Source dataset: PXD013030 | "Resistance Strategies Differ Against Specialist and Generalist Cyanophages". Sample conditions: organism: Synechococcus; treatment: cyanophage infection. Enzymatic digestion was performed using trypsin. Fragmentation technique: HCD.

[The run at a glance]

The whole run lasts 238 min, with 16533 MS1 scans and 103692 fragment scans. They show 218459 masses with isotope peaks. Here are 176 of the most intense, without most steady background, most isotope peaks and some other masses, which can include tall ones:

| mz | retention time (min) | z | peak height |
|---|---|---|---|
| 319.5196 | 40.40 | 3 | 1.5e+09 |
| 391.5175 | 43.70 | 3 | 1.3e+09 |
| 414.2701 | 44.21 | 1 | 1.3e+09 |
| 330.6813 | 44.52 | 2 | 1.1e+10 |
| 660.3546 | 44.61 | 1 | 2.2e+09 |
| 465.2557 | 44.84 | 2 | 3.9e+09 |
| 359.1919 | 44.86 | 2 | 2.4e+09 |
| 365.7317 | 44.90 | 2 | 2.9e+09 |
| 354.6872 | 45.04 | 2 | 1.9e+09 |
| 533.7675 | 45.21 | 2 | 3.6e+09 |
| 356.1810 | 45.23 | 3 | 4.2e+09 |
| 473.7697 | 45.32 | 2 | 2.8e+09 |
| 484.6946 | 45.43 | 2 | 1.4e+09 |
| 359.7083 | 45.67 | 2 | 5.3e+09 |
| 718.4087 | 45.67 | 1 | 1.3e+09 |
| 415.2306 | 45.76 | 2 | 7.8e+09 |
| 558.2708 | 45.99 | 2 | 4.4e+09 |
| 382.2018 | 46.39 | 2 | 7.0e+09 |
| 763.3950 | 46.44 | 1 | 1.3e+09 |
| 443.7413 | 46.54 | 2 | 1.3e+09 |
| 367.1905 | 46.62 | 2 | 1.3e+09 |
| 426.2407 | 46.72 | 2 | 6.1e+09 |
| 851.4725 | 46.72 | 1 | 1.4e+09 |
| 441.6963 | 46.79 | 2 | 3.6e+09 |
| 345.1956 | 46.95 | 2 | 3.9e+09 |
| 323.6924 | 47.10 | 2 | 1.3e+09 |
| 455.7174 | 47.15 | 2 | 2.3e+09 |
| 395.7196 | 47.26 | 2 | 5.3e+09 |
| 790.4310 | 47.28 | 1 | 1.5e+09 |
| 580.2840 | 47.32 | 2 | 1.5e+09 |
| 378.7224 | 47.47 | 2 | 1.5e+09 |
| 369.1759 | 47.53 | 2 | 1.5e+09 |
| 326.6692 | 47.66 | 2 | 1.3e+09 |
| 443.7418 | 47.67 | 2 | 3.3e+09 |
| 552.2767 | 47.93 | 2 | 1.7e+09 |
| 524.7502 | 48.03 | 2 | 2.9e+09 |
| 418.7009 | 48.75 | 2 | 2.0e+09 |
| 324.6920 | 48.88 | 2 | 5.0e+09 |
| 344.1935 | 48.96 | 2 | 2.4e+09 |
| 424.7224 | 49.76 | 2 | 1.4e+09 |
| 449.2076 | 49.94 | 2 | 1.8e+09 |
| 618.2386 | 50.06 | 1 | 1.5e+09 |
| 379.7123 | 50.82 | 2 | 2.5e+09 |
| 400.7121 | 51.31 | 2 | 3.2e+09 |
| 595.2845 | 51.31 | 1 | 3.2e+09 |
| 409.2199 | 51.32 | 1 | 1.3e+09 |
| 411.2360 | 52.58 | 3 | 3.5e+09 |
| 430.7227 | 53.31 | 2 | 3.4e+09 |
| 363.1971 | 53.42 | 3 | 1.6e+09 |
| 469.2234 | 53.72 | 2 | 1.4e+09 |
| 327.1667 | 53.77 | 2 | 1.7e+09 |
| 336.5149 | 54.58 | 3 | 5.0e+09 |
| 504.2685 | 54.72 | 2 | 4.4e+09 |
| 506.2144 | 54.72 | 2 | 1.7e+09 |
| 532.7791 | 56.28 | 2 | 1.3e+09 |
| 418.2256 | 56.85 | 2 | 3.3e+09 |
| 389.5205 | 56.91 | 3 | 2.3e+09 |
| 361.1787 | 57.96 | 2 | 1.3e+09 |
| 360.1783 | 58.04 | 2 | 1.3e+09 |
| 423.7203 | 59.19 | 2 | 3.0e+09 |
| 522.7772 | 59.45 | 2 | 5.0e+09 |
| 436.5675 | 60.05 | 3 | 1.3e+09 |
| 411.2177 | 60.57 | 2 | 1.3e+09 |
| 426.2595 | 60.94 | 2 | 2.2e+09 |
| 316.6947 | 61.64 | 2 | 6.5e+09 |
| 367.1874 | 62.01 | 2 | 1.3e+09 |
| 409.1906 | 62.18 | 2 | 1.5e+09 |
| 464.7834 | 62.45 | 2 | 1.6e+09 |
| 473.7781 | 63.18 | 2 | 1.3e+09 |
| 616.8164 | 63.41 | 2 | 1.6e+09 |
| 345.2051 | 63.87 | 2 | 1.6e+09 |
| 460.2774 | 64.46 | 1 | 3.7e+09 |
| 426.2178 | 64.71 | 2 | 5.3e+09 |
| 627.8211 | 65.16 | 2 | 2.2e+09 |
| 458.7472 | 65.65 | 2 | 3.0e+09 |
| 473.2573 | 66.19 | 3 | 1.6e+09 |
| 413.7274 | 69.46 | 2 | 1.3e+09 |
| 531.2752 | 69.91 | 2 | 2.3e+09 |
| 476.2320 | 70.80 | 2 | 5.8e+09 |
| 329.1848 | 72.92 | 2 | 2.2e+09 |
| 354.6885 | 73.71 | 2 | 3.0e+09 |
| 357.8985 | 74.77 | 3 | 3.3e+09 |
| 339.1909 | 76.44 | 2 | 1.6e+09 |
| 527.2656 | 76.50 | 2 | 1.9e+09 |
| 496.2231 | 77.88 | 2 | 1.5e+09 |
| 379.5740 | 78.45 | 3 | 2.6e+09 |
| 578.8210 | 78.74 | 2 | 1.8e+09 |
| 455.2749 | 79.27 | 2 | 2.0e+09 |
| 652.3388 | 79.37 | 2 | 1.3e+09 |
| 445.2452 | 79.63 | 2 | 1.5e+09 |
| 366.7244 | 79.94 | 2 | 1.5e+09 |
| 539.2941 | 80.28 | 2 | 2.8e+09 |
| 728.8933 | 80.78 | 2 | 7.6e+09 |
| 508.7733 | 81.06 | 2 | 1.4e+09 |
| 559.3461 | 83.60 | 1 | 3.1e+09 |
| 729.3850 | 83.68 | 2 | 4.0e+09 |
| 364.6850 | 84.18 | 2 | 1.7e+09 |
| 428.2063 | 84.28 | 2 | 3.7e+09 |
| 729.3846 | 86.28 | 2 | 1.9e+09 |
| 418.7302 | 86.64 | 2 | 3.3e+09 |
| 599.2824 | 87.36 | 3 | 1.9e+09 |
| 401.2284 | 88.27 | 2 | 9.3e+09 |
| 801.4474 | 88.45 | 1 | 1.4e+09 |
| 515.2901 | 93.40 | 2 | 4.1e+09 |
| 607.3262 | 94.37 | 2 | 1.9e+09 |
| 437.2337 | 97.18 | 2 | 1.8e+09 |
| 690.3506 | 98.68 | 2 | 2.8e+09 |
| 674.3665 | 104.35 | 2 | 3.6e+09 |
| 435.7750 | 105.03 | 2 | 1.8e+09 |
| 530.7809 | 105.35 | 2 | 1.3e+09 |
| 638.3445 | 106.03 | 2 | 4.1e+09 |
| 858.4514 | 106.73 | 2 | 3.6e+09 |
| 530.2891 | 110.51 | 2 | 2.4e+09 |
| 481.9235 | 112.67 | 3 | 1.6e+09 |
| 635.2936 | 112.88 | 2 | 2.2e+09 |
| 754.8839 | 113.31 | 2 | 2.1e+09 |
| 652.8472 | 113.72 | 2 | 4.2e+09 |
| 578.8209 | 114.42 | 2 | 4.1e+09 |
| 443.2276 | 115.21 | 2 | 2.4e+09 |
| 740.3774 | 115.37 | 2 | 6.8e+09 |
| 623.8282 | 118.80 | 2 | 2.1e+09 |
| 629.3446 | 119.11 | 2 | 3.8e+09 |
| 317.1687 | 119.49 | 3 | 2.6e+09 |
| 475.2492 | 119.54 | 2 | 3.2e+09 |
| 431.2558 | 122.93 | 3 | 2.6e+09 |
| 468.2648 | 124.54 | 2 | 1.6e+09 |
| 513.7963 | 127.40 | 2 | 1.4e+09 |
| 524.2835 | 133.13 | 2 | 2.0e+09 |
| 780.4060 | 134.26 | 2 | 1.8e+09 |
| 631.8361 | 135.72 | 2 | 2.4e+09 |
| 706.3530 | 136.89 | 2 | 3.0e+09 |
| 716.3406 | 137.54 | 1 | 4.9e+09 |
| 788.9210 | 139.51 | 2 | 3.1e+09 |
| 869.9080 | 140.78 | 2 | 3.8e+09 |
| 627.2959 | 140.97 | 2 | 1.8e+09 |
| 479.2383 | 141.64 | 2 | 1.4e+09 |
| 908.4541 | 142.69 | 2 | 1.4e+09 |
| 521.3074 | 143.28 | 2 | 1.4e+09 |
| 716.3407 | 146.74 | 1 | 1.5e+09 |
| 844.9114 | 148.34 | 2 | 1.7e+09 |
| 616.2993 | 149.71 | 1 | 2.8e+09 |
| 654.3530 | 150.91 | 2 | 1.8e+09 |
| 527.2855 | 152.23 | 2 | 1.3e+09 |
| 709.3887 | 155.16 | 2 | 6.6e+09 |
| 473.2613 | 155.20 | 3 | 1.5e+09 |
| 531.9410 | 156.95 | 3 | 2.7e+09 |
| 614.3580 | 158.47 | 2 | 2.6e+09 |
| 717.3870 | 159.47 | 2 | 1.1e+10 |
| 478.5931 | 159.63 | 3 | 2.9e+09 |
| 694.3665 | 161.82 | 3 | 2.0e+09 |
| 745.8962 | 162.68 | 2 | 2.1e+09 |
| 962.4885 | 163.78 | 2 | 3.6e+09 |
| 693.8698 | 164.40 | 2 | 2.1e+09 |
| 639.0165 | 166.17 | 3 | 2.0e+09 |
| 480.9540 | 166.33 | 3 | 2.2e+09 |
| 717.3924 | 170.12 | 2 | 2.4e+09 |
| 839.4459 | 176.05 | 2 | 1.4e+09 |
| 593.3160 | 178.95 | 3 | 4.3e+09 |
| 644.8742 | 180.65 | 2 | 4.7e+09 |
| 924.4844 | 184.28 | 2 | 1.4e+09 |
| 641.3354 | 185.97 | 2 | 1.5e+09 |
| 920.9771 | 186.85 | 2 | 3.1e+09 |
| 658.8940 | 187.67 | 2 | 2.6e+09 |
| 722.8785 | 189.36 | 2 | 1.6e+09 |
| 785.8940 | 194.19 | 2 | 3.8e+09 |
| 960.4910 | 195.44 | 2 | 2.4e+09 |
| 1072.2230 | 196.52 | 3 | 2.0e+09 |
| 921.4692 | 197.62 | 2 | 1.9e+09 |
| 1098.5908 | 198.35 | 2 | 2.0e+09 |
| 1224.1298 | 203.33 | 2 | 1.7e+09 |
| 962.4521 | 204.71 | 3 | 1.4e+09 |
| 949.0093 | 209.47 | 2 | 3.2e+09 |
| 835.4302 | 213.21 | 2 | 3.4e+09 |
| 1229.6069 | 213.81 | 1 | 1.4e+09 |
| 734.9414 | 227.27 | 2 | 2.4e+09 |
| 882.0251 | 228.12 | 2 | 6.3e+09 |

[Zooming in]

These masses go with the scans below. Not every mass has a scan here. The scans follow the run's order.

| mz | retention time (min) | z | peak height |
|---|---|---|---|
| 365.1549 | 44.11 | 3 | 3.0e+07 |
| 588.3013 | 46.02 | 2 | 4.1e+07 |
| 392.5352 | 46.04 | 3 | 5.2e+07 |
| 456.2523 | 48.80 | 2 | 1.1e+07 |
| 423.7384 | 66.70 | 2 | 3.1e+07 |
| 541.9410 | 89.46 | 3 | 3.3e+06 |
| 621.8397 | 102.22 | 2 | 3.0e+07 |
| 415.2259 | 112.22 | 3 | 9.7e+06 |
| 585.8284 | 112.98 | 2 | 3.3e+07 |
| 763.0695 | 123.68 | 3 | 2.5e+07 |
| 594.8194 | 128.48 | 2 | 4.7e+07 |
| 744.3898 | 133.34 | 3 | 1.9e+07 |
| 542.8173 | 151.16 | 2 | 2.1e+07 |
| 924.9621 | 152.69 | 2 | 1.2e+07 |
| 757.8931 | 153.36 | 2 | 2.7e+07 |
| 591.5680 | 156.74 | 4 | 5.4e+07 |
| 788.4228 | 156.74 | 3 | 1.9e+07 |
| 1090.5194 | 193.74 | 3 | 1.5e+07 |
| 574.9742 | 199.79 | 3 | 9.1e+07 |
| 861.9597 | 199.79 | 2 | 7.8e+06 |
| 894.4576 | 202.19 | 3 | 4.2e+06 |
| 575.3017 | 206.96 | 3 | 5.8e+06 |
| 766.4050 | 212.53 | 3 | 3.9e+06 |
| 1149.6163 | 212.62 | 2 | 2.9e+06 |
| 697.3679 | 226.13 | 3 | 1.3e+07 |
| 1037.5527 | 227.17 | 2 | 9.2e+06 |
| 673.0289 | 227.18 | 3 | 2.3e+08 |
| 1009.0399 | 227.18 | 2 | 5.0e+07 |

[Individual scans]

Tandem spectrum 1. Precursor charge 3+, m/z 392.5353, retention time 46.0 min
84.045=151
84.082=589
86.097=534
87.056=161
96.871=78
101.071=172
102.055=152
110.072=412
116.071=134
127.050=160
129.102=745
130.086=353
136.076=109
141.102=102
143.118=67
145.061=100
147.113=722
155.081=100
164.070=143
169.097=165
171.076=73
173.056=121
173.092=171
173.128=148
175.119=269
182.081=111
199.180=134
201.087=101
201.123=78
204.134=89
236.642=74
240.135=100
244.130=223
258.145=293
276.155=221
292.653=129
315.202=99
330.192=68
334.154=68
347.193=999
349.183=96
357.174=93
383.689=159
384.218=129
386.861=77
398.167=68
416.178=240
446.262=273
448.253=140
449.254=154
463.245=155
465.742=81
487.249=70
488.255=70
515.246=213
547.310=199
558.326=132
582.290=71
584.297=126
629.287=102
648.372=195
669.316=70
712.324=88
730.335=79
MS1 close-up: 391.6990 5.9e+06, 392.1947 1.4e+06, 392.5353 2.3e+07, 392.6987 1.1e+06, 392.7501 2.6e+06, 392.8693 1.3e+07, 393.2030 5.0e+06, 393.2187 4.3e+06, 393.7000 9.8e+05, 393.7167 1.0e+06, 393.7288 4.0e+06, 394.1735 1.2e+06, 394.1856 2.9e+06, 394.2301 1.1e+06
Marked peaks: 147.11 = y1 +K; 276.16 = y2 +E; 347.19 = y3 +A; 446.26 = y4 +V; 547.31 = y5 +T; 173.06 = b2 +GD; 416.18 = b4 +KD; 515.25 = b5 +V; 629.29 = b6 +N; 730.34 = b7 +T; 129.10 = y1-H2O; 130.09 = y1-NH3; 258.15 = y2-H2O; 398.17 = b4-H2O; 712.32 = b7-H2O; 145.06 = a2; 487.25 = a5; 386.86 = parent-NH3+++; 84.05 = immonium E-H2O; 84.08 = immonium K-NH3; 87.06 = immonium N; 102.06 = immonium E
Possible sequences:
#1 GDKDVNTVAEK	very high

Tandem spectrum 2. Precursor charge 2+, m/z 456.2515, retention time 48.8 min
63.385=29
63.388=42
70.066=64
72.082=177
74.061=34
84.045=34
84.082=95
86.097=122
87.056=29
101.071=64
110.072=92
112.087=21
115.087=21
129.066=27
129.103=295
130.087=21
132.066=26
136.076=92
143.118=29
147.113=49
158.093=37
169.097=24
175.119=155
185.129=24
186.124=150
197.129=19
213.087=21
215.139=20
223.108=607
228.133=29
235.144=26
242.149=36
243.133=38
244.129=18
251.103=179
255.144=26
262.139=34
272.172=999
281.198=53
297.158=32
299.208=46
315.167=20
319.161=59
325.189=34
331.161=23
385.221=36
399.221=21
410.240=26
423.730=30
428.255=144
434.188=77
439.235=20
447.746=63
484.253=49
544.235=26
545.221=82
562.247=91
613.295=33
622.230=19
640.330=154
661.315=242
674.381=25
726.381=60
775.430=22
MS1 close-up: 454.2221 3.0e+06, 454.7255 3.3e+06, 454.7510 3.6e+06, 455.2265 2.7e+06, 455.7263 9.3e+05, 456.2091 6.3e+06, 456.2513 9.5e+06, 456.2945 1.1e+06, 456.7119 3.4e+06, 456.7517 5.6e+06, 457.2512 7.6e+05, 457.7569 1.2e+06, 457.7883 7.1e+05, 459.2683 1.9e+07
Marked peaks: 175.12 = y1 +R; 272.17 = y2 +P; 484.25 = y4 +PD; 613.30 = y5 +E; 726.38 = y6 +L; 186.12 = b2 +GK; 299.21 = b3 +L; 428.26 = b4 +E; 640.33 = b6 +PD; 158.09 = y1-NH3; 255.14 = y2-NH3; 169.10 = b2-NH3; 281.20 = b3-H2O; 410.24 = b4-H2O; 213.09 = int. PD; 215.14 = int. LE-CO; 243.13 = int. LE; 70.07 = immonium P; 84.05 = immonium E-H2O; 84.08 = immonium K-NH3; 86.10 = immonium L/I; 112.09 = immonium R-NH3
Possible sequences:
#1 GKLEPDPR	very high

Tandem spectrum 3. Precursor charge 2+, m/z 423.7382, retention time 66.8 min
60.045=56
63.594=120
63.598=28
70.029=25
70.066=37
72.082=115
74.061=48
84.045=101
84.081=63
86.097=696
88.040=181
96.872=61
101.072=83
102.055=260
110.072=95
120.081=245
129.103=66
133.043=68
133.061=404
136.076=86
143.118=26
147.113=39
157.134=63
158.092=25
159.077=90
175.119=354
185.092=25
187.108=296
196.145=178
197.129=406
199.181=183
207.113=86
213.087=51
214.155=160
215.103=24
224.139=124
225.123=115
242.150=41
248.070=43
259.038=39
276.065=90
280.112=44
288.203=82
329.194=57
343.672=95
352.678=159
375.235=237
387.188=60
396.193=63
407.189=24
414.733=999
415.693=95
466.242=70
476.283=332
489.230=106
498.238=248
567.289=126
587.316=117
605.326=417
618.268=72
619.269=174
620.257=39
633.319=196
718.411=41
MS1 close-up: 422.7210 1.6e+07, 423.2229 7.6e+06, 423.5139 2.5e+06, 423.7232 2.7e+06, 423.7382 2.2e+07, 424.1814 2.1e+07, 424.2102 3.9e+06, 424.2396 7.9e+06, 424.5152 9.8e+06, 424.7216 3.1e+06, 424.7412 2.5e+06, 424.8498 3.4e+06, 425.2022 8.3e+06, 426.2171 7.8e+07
Marked peaks: 175.12 = y1 +R; 288.20 = y2 +I; 375.24 = y3 +S; 476.28 = y4 +T; 605.33 = y5 +E; 718.41 = y6 +L; 242.15 = b2 +QL; 158.09 = y1-NH3; 587.32 = y5-H2O; 224.14 = b2-H2O; 225.12 = b2-NH3; 101.07 = a1; 214.16 = a2; 414.73 = parent-H2O++; 60.05 = immonium S; 74.06 = immonium T; 84.05 = immonium E-H2O; 86.10 = immonium L/I; 102.06 = immonium E
Possible sequences:
#1 QLETSIR	very high

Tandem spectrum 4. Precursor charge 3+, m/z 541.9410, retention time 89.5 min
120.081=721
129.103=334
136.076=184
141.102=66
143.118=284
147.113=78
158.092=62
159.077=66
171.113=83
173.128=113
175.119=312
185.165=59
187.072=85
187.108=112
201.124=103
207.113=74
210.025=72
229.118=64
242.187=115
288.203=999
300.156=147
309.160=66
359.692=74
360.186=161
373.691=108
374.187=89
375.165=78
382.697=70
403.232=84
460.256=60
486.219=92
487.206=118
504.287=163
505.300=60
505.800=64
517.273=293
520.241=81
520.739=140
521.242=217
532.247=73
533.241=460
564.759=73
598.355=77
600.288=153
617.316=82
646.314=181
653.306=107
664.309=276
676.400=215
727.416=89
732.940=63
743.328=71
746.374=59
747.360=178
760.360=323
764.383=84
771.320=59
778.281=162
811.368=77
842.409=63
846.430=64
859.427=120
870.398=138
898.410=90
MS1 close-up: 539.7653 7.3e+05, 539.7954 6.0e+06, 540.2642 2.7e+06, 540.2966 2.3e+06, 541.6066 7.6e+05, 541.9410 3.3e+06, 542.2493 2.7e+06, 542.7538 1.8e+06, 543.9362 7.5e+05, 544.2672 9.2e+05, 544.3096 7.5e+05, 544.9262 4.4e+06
Marked peaks: 175.12 = y1 +R; 288.20 = y2 +L; 403.23 = y3 +D; 460.26 = y4 +G; 517.27 = y5 +G; 646.31 = y6 +E; 760.36 = y7 +N; 859.43 = y8 +V; 617.32 = b5; 309.16 = b5++; 764.38 = b6 +F; 382.70 = b6++; 158.09 = y1-NH3; 743.33 = y7-NH3; 842.41 = y8-NH3; 486.22 = b4-H2O; 487.21 = b4-NH3; 600.29 = b5-NH3; 300.16 = b5-H2O++; 746.37 = b6-H2O; 747.36 = b6-NH3; 373.69 = b6-H2O++; 374.19 = b6-NH3++; 846.43 = b7-NH3; 159.08 = int. EG-CO; 187.07 = int. EG; 201.12 = int. DL-CO; 229.12 = int. DL; 120.08 = immonium F
Possible sequences:
#1 QHTHLFVNEGGDLR as its M+1 isotope	very high

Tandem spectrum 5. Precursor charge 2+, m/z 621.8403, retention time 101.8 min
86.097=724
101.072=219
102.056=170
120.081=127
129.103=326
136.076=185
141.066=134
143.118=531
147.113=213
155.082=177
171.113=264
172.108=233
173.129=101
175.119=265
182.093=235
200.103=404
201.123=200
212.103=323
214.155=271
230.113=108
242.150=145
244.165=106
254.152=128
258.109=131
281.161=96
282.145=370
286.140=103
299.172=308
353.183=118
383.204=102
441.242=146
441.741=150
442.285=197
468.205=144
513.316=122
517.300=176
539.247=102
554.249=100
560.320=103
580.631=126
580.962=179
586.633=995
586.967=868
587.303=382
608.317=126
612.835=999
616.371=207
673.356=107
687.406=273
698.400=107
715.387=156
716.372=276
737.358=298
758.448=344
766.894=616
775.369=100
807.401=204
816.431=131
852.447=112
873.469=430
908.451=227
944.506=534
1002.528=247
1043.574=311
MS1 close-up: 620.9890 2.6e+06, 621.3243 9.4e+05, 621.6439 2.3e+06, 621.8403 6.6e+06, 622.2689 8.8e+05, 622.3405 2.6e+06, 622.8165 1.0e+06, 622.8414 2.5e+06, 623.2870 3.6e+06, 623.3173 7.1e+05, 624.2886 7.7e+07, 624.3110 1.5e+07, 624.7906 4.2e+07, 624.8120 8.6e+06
Marked peaks: 147.11 = y1 +K; 517.30 = y4 +EQI; 616.37 = y5 +V; 687.41 = y6 +A; 758.45 = y7 +A; 873.47 = y8 +D; 944.51 = y9 +A; 1043.57 = y10 +V; 200.10 = b2 +QA; 299.17 = b3 +V; 129.10 = y1-H2O; 182.09 = b2-H2O; 281.16 = b3-H2O; 282.15 = b3-NH3; 353.18 = b4-NH3; 468.21 = b5-NH3; 539.25 = b6-NH3; 101.07 = a1; 172.11 = a2; 612.84 = parent-H2O++; 242.15 = int. AVA; 258.11 = int. ADA; 286.14 = int. VAD; 86.10 = immonium L/I; 102.06 = immonium E
Possible sequences:
#1 QAVADAAVEQIK	very high

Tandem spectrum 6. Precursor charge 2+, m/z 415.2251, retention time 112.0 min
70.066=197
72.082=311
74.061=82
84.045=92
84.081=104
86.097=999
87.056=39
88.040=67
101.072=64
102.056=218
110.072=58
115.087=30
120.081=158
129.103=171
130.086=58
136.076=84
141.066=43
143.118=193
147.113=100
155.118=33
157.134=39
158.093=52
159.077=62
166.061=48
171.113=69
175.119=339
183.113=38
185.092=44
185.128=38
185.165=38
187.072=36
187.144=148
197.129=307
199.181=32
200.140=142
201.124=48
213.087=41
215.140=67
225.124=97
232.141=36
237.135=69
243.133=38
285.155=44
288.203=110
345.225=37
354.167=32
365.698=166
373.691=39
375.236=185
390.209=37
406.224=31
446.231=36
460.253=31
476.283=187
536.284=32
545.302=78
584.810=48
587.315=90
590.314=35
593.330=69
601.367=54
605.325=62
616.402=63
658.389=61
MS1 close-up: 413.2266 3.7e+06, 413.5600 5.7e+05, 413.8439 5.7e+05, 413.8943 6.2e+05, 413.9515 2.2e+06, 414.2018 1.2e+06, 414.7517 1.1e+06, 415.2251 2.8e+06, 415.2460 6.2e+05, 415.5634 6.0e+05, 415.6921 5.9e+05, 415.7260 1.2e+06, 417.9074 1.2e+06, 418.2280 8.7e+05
Relative to scan 3, the neutral mass is about 17.03 Da lighter. Shared peaks include that scan's y1, y2, y3, y4 and y5. Moved by the same mass: scan 3's b2 to 225.12.
Marked peaks: 175.12 = y1 +R; 288.20 = y2 +I; 375.24 = y3 +S; 476.28 = y4 +T; 605.33 = y5 +E; 225.12 = b2 +[Gln->pyro-Glu]-QL; 354.17 = b3 +E; 158.09 = y1-NH3; 587.32 = y5-H2O; 84.05 = a1; 197.13 = a2; 74.06 = immonium T; 86.10 = immonium L/I; 101.07 = immonium Q; 102.06 = immonium E
Possible sequences:
#1 [Gln->pyro-Glu]-QLETSIR	very high

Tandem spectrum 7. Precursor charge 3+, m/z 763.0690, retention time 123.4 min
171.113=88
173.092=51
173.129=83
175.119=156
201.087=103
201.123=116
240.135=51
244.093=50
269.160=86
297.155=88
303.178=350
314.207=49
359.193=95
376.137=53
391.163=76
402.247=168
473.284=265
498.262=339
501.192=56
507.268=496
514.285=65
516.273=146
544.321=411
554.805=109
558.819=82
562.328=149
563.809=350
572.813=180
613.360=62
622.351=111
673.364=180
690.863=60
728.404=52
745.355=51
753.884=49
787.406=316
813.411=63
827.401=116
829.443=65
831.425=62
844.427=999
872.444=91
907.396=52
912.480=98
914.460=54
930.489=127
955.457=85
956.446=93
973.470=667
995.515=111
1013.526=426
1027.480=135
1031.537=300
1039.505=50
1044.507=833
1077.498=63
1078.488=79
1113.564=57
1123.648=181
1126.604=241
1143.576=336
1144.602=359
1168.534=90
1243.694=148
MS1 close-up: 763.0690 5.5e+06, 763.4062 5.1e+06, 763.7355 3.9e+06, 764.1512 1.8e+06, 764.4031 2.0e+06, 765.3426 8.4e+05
Marked peaks: 175.12 = y1 +R; 303.18 = y3 +GA; 402.25 = y4 +V; 473.28 = y5 +A; 544.32 = y6 +A; 673.36 = y7 +E; 787.41 = y8 +N; 844.43 = y9 +G; 973.47 = y10 +E; 1044.51 = y11 +A; 1143.58 = y12 +V; 201.12 = b2 +VT; 314.21 = b3 +I; 829.44 = b7; 930.49 = b8 +T; 1031.54 = b9 +T; 516.27 = b9++; 572.81 = b10++ +I; 1243.69 = b11 +V; 622.35 = b11++; 872.44 = b16++; 827.40 = y9-NH3; 955.46 = y10-H2O; 956.45 = y10-NH3; 1027.48 = y11-NH3; 912.48 = b8-H2O; 1013.53 = b9-H2O; 507.27 = b9-H2O++; 1126.60 = b10-H2O; 563.81 = b10-H2O++; 173.13 = a2; 171.11 = int. VA; 173.09 = int. AE-CO; 201.09 = int. AE; 244.09 = int. NE
Possible sequences:
#1 VTINK[Carbamidomethyl]DTTTIVAEGNEAAVGAR	low
#2 VTINKD[Carbamidomethyl]TTTIVAEGNEAAVGAR	very low
#3 [Carbamidomethyl]-VTINKDTTTIVAEGNEAAVGAR	very low

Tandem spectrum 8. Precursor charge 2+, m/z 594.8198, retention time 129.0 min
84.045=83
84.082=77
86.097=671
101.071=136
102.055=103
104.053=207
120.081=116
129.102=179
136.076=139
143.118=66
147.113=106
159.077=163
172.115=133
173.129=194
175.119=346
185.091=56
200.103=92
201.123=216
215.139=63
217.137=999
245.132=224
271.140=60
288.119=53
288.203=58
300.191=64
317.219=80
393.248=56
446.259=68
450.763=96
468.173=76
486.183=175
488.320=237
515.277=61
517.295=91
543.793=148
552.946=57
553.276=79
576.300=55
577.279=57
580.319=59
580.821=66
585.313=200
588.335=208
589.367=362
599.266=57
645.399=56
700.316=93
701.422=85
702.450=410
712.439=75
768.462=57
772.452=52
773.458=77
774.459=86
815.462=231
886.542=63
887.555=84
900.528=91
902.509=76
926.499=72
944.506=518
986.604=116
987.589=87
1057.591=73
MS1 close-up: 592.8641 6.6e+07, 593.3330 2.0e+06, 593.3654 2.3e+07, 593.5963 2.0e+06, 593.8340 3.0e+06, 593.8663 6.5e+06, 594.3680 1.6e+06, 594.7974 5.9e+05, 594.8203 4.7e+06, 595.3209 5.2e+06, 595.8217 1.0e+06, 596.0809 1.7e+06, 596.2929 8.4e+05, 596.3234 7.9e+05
Marked peaks: 147.11 = y1 +K; 317.22 = y3 +GL; 446.26 = y4 +E; 517.30 = y5 +A; 588.34 = y6 +A; 701.42 = y7 +L; 815.46 = y8 +N; 944.51 = y9 +E; 1057.59 = y10 +I; 245.13 = b2 +MI; 129.10 = y1-H2O; 300.19 = y3-NH3; 926.50 = y9-H2O; 217.14 = a2; 84.05 = immonium E-H2O; 84.08 = immonium K-NH3; 86.10 = immonium L/I; 102.06 = immonium E; 104.05 = immonium M
Possible sequences:
#1 MIENLAAEGLK	very high

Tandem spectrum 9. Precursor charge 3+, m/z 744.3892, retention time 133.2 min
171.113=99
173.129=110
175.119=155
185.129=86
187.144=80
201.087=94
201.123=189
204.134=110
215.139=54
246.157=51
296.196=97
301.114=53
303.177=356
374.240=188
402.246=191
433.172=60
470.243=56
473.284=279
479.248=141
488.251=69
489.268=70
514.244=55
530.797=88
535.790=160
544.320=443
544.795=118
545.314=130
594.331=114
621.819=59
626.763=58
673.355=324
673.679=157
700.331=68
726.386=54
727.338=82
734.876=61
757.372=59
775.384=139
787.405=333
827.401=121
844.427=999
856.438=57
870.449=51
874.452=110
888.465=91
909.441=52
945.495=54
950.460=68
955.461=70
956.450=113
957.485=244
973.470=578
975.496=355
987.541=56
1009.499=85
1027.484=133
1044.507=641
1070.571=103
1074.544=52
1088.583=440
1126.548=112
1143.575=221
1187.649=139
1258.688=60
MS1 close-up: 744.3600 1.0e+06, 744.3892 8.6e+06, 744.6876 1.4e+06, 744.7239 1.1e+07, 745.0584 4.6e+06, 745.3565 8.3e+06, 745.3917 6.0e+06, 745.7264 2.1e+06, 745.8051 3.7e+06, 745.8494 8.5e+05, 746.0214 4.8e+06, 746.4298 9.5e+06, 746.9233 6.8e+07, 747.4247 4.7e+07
Marked peaks: 175.12 = y1 +R; 246.16 = y2 +A; 303.18 = y3 +G; 402.25 = y4 +V; 473.28 = y5 +A; 544.32 = y6 +A; 787.41 = y8 +NE; 844.43 = y9 +G; 973.47 = y10 +E; 1044.51 = y11 +A; 1143.58 = y12 +V; 201.12 = b2 +VT; 874.45 = b8; 975.50 = b9 +T; 488.25 = b9++; 1088.58 = b10 +I; 544.80 = b10++; 1187.65 = b11 +V; 594.33 = b11++; 1258.69 = b12 +A; 827.40 = y9-NH3; 955.46 = y10-H2O; 956.45 = y10-NH3; 1027.48 = y11-NH3; 514.24 = y11-NH3++; 1126.55 = y12-NH3; 296.20 = b3-H2O; 856.44 = b8-H2O; 957.49 = b9-H2O; 479.25 = b9-H2O++; 1070.57 = b10-H2O; 535.79 = b10-H2O++; 173.13 = a2; 171.11 = int. VA; 187.14 = int. TI-CO; 201.09 = int. AE; 215.14 = int. TI; 301.11 = int. EGN
Possible sequences:
#1 VTIN[Deamidated]KDTTTIVAEGNEAAVGAR	high

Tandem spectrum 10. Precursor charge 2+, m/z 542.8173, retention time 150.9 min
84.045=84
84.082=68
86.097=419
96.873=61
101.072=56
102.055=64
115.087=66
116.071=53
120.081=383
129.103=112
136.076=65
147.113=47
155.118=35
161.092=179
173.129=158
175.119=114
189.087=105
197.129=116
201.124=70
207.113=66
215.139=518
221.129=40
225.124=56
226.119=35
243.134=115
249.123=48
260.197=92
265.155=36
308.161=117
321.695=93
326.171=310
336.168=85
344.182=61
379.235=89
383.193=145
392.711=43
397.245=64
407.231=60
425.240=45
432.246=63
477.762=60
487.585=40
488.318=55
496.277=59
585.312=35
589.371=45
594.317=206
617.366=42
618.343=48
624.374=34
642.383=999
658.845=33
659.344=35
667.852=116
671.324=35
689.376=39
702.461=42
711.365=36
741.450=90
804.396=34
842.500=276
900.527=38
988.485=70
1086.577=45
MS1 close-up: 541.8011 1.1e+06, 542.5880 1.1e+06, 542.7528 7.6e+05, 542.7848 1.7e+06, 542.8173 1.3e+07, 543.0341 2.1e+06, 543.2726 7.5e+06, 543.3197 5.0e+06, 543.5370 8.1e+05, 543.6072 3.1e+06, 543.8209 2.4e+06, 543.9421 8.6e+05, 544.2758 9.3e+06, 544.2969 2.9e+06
Marked peaks: 147.11 = y1 +K; 260.20 = y2 +L; 432.25 = y4 +GD; 642.38 = y6 +PL; 321.70 = y6++; 741.45 = y7 +V; 842.50 = y8 +T; 243.13 = b2 +EI; 344.18 = b3 +T; 129.10 = y1-H2O; 624.37 = y6-H2O; 225.12 = b2-H2O; 326.17 = b3-H2O; 425.24 = b4-H2O; 102.06 = a1; 215.14 = a2; 173.13 = int. TV-CO; 197.13 = int. VP; 201.12 = int. TV; 383.19 = int. PLGD; 496.28 = int. PLGDL; 84.05 = immonium E-H2O; 84.08 = immonium K-NH3; 86.10 = immonium L/I
Possible sequences:
#1 EITVPLGDLK	very high

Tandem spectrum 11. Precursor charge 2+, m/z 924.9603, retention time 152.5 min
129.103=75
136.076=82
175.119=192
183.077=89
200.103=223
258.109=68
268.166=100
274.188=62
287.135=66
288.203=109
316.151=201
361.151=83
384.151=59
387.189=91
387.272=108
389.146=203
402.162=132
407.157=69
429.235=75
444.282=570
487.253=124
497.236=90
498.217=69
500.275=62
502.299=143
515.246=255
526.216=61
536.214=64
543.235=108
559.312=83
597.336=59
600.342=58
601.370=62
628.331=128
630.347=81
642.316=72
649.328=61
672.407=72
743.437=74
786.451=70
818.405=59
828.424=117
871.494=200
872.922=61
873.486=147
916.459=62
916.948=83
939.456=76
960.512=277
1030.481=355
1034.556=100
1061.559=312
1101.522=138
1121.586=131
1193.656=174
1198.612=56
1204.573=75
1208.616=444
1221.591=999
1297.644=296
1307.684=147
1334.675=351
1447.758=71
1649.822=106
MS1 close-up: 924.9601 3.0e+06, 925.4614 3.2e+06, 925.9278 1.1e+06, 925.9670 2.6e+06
Marked peaks: 175.12 = y1 +R; 274.19 = y2 +V; 387.27 = y3 +L; 502.30 = y4 +D; 601.37 = y5 +V; 672.41 = y6 +A; 786.45 = y7 +N; 873.49 = y8 +S; 960.51 = y9 +S; 1061.56 = y10 +T; 1221.59 = y11 +C[Carbamidomethyl]; 1334.68 = y12 +I; 1447.76 = y13 +L; 1649.82 = y15 +SD; 200.10 = b2 +AQ; 287.14 = b3 +S; 402.16 = b4 +D; 515.25 = b5 +L; 628.33 = b6 +I; 1204.57 = y11-NH3; 183.08 = b2-NH3; 384.15 = b4-H2O; 497.24 = b5-H2O; 498.22 = b5-NH3; 487.25 = a5; 316.15 = int. SDL; 429.24 = int. SDLI
Possible sequences:
#1 AQSDLIC[Carbamidomethyl]TSSNAVDLVR	very high

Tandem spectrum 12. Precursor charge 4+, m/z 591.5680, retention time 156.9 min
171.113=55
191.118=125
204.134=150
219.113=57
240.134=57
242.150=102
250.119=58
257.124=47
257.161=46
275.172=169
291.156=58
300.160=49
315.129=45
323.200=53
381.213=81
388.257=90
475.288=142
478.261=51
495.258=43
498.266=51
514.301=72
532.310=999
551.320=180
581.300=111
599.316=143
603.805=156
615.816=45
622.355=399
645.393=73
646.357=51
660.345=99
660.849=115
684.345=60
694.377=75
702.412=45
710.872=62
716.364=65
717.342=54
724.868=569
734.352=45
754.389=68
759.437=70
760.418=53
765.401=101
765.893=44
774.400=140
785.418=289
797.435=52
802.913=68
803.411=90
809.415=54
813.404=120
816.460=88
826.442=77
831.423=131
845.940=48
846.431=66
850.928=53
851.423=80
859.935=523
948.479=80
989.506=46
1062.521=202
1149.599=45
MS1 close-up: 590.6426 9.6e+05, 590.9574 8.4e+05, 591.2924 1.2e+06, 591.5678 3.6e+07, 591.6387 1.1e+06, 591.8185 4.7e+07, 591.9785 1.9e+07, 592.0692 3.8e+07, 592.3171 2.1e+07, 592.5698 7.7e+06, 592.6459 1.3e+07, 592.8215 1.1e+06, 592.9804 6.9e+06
Marked peaks: 204.13 = y2 +GK; 275.17 = y3 +A; 388.26 = y4 +L; 475.29 = y5 +S; 532.31 = y6 +G; 645.39 = y7 +L; 323.20 = y7++; 702.41 = y8 +G; 759.44 = y9 +G; 816.46 = y10 +G; 219.11 = b2 +AF; 684.35 = b6; 797.44 = b7 +L; 603.81 = b11++; 660.35 = b12++ +I; 724.87 = b13++ +E; 774.40 = b14++ +V; 802.91 = b15++ +G; 831.42 = b16++ +G; 859.94 = b17++ +G; 257.16 = y3-H2O; 514.30 = y6-H2O; 765.40 = b14-H2O++; 765.89 = b14-NH3++; 850.93 = b17-H2O++; 851.42 = b17-NH3++; 191.12 = a2; 171.11 = int. GI; 660.85 = b12++ M+1; 803.41 = b15++ M+1
Possible sequences:
#1 AFSQHLLNTHGIEVGGGLGSLAGK	very high
Another precursor seems to contribute: IQQQTINYYAGLYAK (3+, m/z 591.98): 242.15 = b2; 381.21 = y3; 498.27 = b4; 551.32 = y5; 599.32 = b5; 622.36 = y6; 785.42 = y7; 826.44 = b7; 948.48 = y8; 989.51 = b8; 1062.52 = y9

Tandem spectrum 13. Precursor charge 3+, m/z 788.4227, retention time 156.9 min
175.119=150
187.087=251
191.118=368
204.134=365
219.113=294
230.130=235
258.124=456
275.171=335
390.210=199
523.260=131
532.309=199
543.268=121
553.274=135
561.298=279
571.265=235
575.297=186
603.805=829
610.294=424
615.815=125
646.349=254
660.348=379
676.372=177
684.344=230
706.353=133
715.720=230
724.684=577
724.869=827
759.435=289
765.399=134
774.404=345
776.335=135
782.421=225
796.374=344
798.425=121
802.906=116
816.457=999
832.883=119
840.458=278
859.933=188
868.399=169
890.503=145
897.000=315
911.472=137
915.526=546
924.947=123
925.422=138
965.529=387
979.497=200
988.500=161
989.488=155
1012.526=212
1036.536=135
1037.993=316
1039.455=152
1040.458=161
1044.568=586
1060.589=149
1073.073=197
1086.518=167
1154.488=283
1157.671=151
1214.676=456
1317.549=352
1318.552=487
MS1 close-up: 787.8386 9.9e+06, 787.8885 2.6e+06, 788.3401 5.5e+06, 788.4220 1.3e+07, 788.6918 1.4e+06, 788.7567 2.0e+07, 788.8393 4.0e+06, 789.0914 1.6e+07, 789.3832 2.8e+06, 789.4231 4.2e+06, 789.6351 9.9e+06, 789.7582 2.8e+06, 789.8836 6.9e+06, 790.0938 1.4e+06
The same neutral mass as scan 12, in a different charge state and at about the same time. Recurring here: scan 12's b14++, b15++, b17++, y2, y3, y6, y9 and y10.
Marked peaks: 204.13 = y2 +GK; 275.17 = y3 +A; 532.31 = y6 +GSL; 759.44 = y9 +GGL; 816.46 = y10 +G; 915.53 = y11 +V; 1044.57 = y12 +E; 1214.68 = y14 +GI; 676.37 = y15++ +H; 840.46 = y18++ +LNT; 897.00 = y19++ +L; 965.53 = y20++ +H; 1073.07 = y22++ +SQ; 715.72 = y22+++; 219.11 = b2 +AF; 571.27 = b5 +SQH; 684.34 = b6 +L; 911.47 = b8 +LN; 1012.53 = b9 +T; 575.30 = b10++ +H; 603.81 = b11++ +G; 660.35 = b12++ +I; 724.87 = b13++ +E; 774.40 = b14++ +V; 802.91 = b15++ +G; 859.93 = b17++ +GG; 988.50 = b20++ +LGS; 390.21 = b7-H2O++; 765.40 = b14-H2O++; 979.50 = b20-H2O++; 1036.54 = b21-NH3++; 191.12 = a2; 543.27 = a5; 782.42 = parent-H2O+++
Possible sequences:
#1 AFSQHLLNTHGIEVGGGLGSLAGK	very high

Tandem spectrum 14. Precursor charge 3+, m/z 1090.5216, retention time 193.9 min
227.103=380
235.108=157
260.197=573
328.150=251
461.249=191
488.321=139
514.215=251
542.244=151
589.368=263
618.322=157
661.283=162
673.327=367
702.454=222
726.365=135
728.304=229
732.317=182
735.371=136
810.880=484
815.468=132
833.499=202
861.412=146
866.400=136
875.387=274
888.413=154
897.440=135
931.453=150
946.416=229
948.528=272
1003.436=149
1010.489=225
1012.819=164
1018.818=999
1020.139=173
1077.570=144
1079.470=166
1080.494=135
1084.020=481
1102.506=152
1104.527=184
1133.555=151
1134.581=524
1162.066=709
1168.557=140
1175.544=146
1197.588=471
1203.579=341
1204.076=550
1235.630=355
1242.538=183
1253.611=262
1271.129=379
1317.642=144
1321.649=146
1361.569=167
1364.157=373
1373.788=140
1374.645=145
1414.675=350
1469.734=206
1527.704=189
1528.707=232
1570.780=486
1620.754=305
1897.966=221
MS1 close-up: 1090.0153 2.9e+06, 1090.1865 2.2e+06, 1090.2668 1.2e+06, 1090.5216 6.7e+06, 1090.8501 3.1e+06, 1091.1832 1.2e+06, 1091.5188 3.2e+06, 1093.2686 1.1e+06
Marked peaks: 260.20 = y2 +IK; 1321.65 = y12; 1620.75 = y15 +PSD; 810.88 = y15++; 931.45 = y17++ +IQ; 1010.49 = y19++ +SA; 1084.02 = y20++ +F; 1133.56 = y21++ +V; 1162.07 = y22++ +G; 1197.59 = y23++ +A; 1271.13 = y24++ +F; 1364.16 = y26++ +GE; 1414.68 = y27++ +T; 1018.82 = y29+++ +PE; 542.24 = b5; 728.30 = b7 +GE; 875.39 = b8 +F; 946.42 = b9 +A; 1003.44 = b10 +G; 1102.51 = b11 +V; 866.40 = y16-NH3++; 328.15 = int. PET; 514.22 = int. PETGE; 661.28 = int. PETGEF
Possible sequences:
#1 VDPETGEFAGVFSAIQPSDSDM[Oxidation]GGREVVDIK as its M+1 isotope	high

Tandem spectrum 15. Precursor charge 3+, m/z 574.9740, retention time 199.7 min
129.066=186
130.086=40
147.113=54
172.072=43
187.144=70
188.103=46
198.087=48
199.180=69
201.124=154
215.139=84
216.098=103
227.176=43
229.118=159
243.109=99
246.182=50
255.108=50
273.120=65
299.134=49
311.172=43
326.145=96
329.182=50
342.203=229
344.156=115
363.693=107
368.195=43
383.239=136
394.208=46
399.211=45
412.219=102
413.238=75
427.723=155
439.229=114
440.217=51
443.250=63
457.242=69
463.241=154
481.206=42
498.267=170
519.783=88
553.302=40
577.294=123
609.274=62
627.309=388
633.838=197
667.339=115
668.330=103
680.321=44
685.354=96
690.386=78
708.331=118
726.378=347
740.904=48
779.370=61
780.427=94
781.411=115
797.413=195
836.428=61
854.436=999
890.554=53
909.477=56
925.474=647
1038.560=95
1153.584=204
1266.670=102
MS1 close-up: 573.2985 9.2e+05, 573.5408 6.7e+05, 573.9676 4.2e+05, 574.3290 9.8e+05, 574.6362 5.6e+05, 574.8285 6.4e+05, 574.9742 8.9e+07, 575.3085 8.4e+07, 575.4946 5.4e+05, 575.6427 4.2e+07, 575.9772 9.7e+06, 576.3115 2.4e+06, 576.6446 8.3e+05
Marked peaks: 147.11 = y1 +K; 246.18 = y2 +V; 383.24 = y3 +H; 498.27 = y4 +D; 627.31 = y5 +E; 726.38 = y6 +V; 363.69 = y6++; 797.41 = y7 +A; 399.21 = y7++; 854.44 = y8 +G; 427.72 = y8++; 925.47 = y9 +A; 463.24 = y9++; 1038.56 = y10 +I; 519.78 = y10++; 1153.58 = y11 +D; 577.29 = y11++; 1266.67 = y12 +L; 633.84 = y12++; 690.39 = y13++ +L; 740.90 = y14++ +T; 129.07 = b2 +AG; 243.11 = b3 +N; 344.16 = b4 +T; 457.24 = b5 +L; 685.35 = b7 +LD; 130.09 = y1-NH3; 836.43 = y8-H2O; 326.15 = b4-H2O; 439.23 = b5-H2O; 440.22 = b5-NH3; 553.30 = b6-NH3; 667.34 = b7-H2O; 668.33 = b7-NH3; 780.43 = b8-H2O; 781.41 = b8-NH3; 909.48 = b10-NH3; 172.07 = int. GN; 187.14 = int. TL-CO; 188.10 = int. NT-CO; 198.09 = int. NT-H2O; 199.18 = int. LL-CO; 201.12 = int. LD-CO; 215.14 = int. TL; 216.10 = int. NT; 227.18 = int. LL; 229.12 = int. LD; 255.11 = int. GNT-H2O; 273.12 = int. GNT; 311.17 = int. NTL-H2O; 329.18 = int. NTL; 342.20 = int. LLD; 413.24 = int. LDIA; 443.25 = int. TLLD; 481.21 = int. VEDH
Possible sequences:
#1 AGNTLLDIAGAVEDHVK	very high

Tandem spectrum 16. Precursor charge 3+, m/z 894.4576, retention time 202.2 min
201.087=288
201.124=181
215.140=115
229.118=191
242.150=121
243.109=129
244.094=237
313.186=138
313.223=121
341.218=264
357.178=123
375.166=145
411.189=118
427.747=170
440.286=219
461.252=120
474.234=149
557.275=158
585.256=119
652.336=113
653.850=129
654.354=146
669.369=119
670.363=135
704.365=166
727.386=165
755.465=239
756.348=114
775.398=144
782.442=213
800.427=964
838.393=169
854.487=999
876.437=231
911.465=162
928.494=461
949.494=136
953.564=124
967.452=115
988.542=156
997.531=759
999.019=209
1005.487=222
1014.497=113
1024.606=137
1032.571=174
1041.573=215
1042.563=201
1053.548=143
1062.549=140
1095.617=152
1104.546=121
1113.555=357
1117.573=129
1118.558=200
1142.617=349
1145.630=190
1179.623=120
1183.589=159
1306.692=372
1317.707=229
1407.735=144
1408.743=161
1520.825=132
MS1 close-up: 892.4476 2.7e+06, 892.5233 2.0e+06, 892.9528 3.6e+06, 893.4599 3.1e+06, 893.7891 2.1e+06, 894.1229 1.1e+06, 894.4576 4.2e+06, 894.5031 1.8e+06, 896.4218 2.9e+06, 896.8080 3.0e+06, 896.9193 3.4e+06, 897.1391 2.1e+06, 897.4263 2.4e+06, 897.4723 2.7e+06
Marked peaks: 461.25 = y4; 1306.69 = y11; 653.85 = y11++; 1407.74 = y12 +T; 704.37 = y12++; 1520.83 = y13 +L; 997.53 = y17++; 1183.59 = y20++ +DQE; 201.09 = b2 +EA; 201.12 = y2-NH3; 1053.55 = y18-NH3++; 1117.57 = y19-NH3++; 411.19 = b4-H2O; 357.18 = int. LDQ; 375.17 = int. PNY; 474.23 = int. PNYV; 557.28 = int. EQLW; 654.35 = y11++ M+1; 1408.74 = y12 M+1
Possible sequences:
#1 EALDQEPNYVLTPHQIEQLWGAK as its M+2 isotope	high

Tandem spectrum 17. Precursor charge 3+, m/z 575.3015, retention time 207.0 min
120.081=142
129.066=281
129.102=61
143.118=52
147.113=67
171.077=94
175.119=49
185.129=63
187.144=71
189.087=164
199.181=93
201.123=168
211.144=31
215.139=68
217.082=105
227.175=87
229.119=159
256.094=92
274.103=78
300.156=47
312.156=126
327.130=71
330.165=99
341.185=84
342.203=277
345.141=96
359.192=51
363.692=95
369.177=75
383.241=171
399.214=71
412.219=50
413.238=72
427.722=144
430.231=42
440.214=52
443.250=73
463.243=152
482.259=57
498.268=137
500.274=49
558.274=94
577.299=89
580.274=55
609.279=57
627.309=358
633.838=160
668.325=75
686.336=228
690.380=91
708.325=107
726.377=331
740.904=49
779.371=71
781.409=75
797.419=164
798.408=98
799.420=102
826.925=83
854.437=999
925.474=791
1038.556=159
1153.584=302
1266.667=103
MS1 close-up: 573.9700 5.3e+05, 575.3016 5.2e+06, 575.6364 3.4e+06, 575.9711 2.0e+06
Compared with scan 15, this peptide measures about 0.98 Da heavier. Recurring here: that scan's y9++, y10, y11, y11++, y12, y12++, y13++ and y14++. Shifted by that mass: that scan's b4 to 345.14, b7 to 686.34.
Marked peaks: 147.11 = y1 +K; 383.24 = y3 +HV; 498.27 = y4 +D; 627.31 = y5 +E; 726.38 = y6 +V; 363.69 = y6++; 797.42 = y7 +A; 399.21 = y7++; 854.44 = y8 +G; 427.72 = y8++; 925.47 = y9 +A; 463.24 = y9++; 1038.56 = y10 +I; 1153.58 = y11 +D; 577.30 = y11++; 1266.67 = y12 +L; 633.84 = y12++; 690.38 = y13++ +L; 740.90 = y14++ +T; 826.93 = y16++ +GN[Deamidated]; 129.07 = b2 +AG; 345.14 = b4 +N[Deamidated]T; 686.34 = b7 +LLD; 799.42 = b8 +I; 129.10 = y1-H2O; 327.13 = b4-H2O; 440.21 = b5-H2O; 668.33 = b7-H2O; 781.41 = b8-H2O; 185.13 = int. IA; 187.14 = int. TL-CO; 189.09 = int. N[Deamidated]T-CO; 199.18 = int. LL-CO; 201.12 = int. LD-CO; 215.14 = int. TL; 217.08 = int. N[Deamidated]T; 227.18 = int. LL; 229.12 = int. LD; 256.09 = int. GN[Deamidated]T-H2O; 274.10 = int. GN[Deamidated]T; 300.16 = int. DIA; 312.16 = int. N[Deamidated]TL-H2O; 330.17 = int. N[Deamidated]TL; 342.20 = int. LLD; 413.24 = int. LDIA; 443.25 = int. N[Deamidated]TLL
Possible sequences:
#1 AGN[Deamidated]TLLDIAGAVEDHVK	very high

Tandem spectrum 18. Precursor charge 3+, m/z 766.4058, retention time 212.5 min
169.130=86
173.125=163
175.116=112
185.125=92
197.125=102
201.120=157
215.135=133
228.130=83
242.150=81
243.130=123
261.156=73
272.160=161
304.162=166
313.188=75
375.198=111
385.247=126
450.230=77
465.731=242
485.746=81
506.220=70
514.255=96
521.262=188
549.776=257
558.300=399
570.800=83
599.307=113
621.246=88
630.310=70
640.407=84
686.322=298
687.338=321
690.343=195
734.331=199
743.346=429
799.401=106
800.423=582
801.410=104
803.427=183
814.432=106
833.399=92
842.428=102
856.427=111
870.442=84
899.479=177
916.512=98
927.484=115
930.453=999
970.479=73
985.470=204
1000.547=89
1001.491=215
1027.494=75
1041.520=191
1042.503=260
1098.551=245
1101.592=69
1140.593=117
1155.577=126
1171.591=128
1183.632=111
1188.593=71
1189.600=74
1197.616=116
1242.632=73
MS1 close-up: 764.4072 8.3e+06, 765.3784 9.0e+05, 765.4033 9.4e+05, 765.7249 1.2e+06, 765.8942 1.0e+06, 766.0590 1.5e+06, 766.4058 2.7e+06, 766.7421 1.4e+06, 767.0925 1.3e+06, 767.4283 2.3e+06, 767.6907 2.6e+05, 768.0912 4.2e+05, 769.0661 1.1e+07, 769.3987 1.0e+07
Marked peaks: 304.16 = y2 +ER; 506.22 = y4 +SD; 621.25 = y5 +D; 734.33 = y6 +L; 833.40 = y7 +V; 930.45 = y8 +P; 465.73 = y8++; 1001.49 = y9 +A; 1171.59 = y11 +GL; 1242.63 = y12 +A; 630.31 = b6; 814.43 = b8 +IA; 1183.63 = b12; 242.15 = int. AGL; 313.19 = int. AQI
Possible sequences:
#1 SLETAQIALQAGLAPVLDSDER	very high

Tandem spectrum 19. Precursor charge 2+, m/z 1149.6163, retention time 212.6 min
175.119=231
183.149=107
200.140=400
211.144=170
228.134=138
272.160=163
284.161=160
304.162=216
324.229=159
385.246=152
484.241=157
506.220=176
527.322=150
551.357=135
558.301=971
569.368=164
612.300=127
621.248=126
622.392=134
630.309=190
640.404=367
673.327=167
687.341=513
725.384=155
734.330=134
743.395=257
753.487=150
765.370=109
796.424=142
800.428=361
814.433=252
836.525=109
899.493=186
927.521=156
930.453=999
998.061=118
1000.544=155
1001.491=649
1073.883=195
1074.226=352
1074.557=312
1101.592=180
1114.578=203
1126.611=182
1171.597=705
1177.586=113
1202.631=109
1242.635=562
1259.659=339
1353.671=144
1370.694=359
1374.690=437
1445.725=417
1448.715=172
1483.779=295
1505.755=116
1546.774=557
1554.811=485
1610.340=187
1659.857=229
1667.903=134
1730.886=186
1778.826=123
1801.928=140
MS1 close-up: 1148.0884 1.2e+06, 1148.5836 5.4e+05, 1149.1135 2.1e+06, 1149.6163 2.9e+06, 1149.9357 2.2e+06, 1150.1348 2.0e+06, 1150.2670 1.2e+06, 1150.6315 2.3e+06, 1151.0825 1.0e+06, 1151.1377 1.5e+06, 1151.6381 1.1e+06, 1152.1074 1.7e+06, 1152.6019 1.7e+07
Marked peaks: 175.12 = y1 +R; 304.16 = y2 +E; 506.22 = y4 +SD; 621.25 = y5 +D; 734.33 = y6 +L; 930.45 = y8 +PV; 1001.49 = y9 +A; 1114.58 = y10 +L; 1171.60 = y11 +G; 1242.64 = y12 +A; 1370.69 = y13 +Q; 1483.78 = y14 +L; 1554.81 = y15 +A; 1667.90 = y16 +I; 630.31 = b6; 743.40 = b7 +I; 814.43 = b8 +A; 927.52 = b9 +L; 1126.61 = b11 +QA; 1353.67 = y13-NH3; 484.24 = b5-H2O; 612.30 = b6-H2O; 725.38 = b7-H2O; 796.42 = b8-H2O
Possible sequences:
#1 SLETAQIALQAGLAPVLDSDER as its M+1 isotope	high

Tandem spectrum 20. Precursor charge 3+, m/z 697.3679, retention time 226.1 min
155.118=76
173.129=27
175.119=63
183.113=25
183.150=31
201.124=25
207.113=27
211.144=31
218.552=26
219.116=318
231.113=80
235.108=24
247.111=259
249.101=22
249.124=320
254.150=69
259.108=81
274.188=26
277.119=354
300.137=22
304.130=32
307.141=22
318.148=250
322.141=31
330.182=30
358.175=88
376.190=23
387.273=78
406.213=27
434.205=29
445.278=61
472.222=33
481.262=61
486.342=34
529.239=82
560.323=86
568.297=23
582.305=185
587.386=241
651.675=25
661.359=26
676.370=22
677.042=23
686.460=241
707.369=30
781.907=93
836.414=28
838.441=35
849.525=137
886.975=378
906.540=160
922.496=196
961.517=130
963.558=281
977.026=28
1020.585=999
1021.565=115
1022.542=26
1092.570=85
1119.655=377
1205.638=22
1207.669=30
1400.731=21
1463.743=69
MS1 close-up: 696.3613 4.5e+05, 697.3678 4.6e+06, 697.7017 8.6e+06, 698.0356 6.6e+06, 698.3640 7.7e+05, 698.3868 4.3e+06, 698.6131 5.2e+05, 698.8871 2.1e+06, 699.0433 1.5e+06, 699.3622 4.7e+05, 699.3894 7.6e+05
Marked peaks: 445.28 = y4; 707.37 = y6 +FD; 836.41 = y7 +E; 1092.57 = y9 +AK[Carbamidomethyl]; 1205.64 = y10 +I; 1463.74 = y12 +EE; 781.91 = y13++ +V; 838.44 = y14++ +I; 886.98 = y15++ +P; 922.50 = y16++ +A; 247.11 = b2 +M[Oxidation]V; 318.15 = b3 +A; 183.11 = b2-CH4SO; 254.15 = b3-CH4SO; 300.14 = b3-H2O; 219.12 = a2; 568.30 = int. PIVEE
Possible sequences:
#1 M[Oxidation]VAPIVEEIAK[Carbamidomethyl]EFDGQIK	moderate

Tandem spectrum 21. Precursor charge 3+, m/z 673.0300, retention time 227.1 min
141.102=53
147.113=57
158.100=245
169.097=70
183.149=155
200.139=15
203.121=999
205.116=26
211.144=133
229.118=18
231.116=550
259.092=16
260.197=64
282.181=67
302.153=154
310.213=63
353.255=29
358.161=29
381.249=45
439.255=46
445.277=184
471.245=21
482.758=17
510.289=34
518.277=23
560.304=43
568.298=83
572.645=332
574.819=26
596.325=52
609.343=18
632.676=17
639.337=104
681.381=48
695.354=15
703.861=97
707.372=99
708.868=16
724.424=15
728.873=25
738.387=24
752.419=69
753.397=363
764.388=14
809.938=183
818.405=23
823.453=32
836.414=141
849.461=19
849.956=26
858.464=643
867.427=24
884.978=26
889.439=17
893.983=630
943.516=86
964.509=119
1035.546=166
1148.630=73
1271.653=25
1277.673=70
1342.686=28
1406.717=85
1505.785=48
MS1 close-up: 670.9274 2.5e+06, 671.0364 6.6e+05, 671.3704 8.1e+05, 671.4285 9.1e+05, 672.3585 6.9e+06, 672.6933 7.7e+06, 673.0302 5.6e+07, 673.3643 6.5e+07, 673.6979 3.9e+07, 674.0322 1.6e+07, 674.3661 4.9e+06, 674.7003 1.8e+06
Marked peaks: 147.11 = y1 +K; 260.20 = y2 +I; 445.28 = y4 +GQ; 560.30 = y5 +D; 707.37 = y6 +F; 836.41 = y7 +E; 964.51 = y8 +K; 482.76 = y8++; 1035.55 = y9 +A; 518.28 = y9++; 1148.63 = y10 +I; 574.82 = y10++; 1277.67 = y11 +E; 639.34 = y11++; 1406.72 = y12 +E; 703.86 = y12++; 1505.79 = y13 +V; 753.40 = y13++; 809.94 = y14++ +I; 858.46 = y15++ +P; 572.65 = y15+++; 893.98 = y16++ +A; 596.33 = y16+++; 943.52 = y17++ +V; 231.12 = b2 +MV; 302.15 = b3 +A; 818.41 = y7-H2O; 695.35 = y12-NH3++; 849.46 = y15-H2O++; 849.96 = y15-NH3++; 884.98 = y16-H2O++; 203.12 = a2; 141.10 = int. AP-CO; 169.10 = int. AP; 183.15 = int. PI-CO; 200.14 = int. AK; 211.14 = int. PI; 229.12 = int. VE; 259.09 = int. EE; 282.18 = int. API; 310.21 = int. PIV; 358.16 = int. VEE; 381.25 = int. VAPI; 439.26 = int. PIVE; 471.25 = int. IVEE; 568.30 = int. PIVEE; 681.38 = int. PIVEEI
Possible sequences:
#1 MVAPIVEEIAKEFDGQIK	very high

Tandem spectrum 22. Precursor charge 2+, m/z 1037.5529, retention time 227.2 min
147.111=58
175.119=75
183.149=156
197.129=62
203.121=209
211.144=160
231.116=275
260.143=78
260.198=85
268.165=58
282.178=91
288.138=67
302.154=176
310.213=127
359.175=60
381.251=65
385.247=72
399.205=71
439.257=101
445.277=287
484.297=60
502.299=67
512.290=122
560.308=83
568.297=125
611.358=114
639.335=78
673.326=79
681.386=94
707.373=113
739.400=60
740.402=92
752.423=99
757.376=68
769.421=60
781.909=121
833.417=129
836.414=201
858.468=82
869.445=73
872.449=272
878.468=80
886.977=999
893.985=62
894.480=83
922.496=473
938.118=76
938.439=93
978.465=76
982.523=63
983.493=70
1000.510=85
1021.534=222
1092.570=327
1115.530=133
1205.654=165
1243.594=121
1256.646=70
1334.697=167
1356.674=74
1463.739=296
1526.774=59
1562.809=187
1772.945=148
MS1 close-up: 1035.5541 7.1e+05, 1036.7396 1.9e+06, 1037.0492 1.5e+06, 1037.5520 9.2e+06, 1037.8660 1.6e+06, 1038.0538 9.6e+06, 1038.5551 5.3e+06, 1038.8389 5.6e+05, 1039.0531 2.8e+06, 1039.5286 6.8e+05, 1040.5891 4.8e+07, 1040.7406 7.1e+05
Compared with scan 21, the neutral mass is about 57.02 Da heavier. The peaks in common include that scan's b2, b3, y1, y2, y4, y5, y6 and y7. Moved by the same mass: scan 21's y8 to 1021.53, y9 to 1092.57, y10 to 1205.65, y11 to 1334.70, y12 to 1463.74.
Marked peaks: 147.11 = y1 +K; 260.20 = y2 +I; 445.28 = y4 +GQ; 560.31 = y5 +D; 707.37 = y6 +F; 836.41 = y7 +E; 1021.53 = y8 +K[Carbamidomethyl]; 1092.57 = y9 +A; 1205.65 = y10 +I; 1334.70 = y11 +E; 1463.74 = y12 +E; 1562.81 = y13 +V; 781.91 = y13++; 1772.95 = y15 +PI; 886.98 = y15++; 922.50 = y16++ +A; 231.12 = b2 +MV; 302.15 = b3 +A; 399.21 = b4 +P; 512.29 = b5 +I; 611.36 = b6 +V; 740.40 = b7 +E; 869.45 = b8 +E; 982.52 = b9 +I; 878.47 = y15-NH3++; 203.12 = a2; 484.30 = a5; 183.15 = int. PI-CO; 211.14 = int. PI; 268.17 = int. VAP; 310.21 = int. PIV; 381.25 = int. VAPI; 439.26 = int. PIVE; 568.30 = int. PIVEE; 681.39 = int. PIVEEI
Possible sequences:
#1 MVAPIVEEIAK[Carbamidomethyl]EFDGQIK	moderate

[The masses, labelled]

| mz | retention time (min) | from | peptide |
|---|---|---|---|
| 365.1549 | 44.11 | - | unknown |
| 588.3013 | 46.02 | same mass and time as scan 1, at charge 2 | GDKDVNTVAEK |
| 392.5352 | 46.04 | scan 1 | GDKDVNTVAEK |
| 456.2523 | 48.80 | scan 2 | GKLEPDPR |
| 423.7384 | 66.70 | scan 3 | QLETSIR |
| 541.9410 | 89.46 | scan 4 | QHTHLFVNEGGDLR as its M+1 isotope |
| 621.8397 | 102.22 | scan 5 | QAVADAAVEQIK |
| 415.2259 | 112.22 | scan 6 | [Gln->pyro-Glu]-QLETSIR |
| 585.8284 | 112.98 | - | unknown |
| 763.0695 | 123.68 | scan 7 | VTINK[Carbamidomethyl]DTTTIVAEGNEAAVGAR (uncertain) |
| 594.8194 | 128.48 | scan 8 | MIENLAAEGLK |
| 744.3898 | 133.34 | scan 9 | VTIN[Deamidated]KDTTTIVAEGNEAAVGAR |
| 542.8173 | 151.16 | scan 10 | EITVPLGDLK |
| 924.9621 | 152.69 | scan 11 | AQSDLIC[Carbamidomethyl]TSSNAVDLVR |
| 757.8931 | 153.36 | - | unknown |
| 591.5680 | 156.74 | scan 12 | AFSQHLLNTHGIEVGGGLGSLAGK |
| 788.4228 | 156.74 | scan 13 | AFSQHLLNTHGIEVGGGLGSLAGK |
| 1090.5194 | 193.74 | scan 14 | VDPETGEFAGVFSAIQPSDSDM[Oxidation]GGREVVDIK as its M+1 isotope |
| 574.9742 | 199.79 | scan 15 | AGNTLLDIAGAVEDHVK |
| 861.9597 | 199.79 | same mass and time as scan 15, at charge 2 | AGNTLLDIAGAVEDHVK |
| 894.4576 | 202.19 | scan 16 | EALDQEPNYVLTPHQIEQLWGAK as its M+2 isotope |
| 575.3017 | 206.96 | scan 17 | AGN[Deamidated]TLLDIAGAVEDHVK |
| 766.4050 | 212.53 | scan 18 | SLETAQIALQAGLAPVLDSDER |
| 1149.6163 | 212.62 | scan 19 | SLETAQIALQAGLAPVLDSDER as its M+1 isotope |
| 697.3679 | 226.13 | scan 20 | M[Oxidation]VAPIVEEIAK[Carbamidomethyl]EFDGQIK (uncertain) |
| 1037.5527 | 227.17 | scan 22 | MVAPIVEEIAK[Carbamidomethyl]EFDGQIK (uncertain) |
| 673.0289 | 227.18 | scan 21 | MVAPIVEEIAKEFDGQIK |
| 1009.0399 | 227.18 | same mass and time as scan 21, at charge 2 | MVAPIVEEIAKEFDGQIK |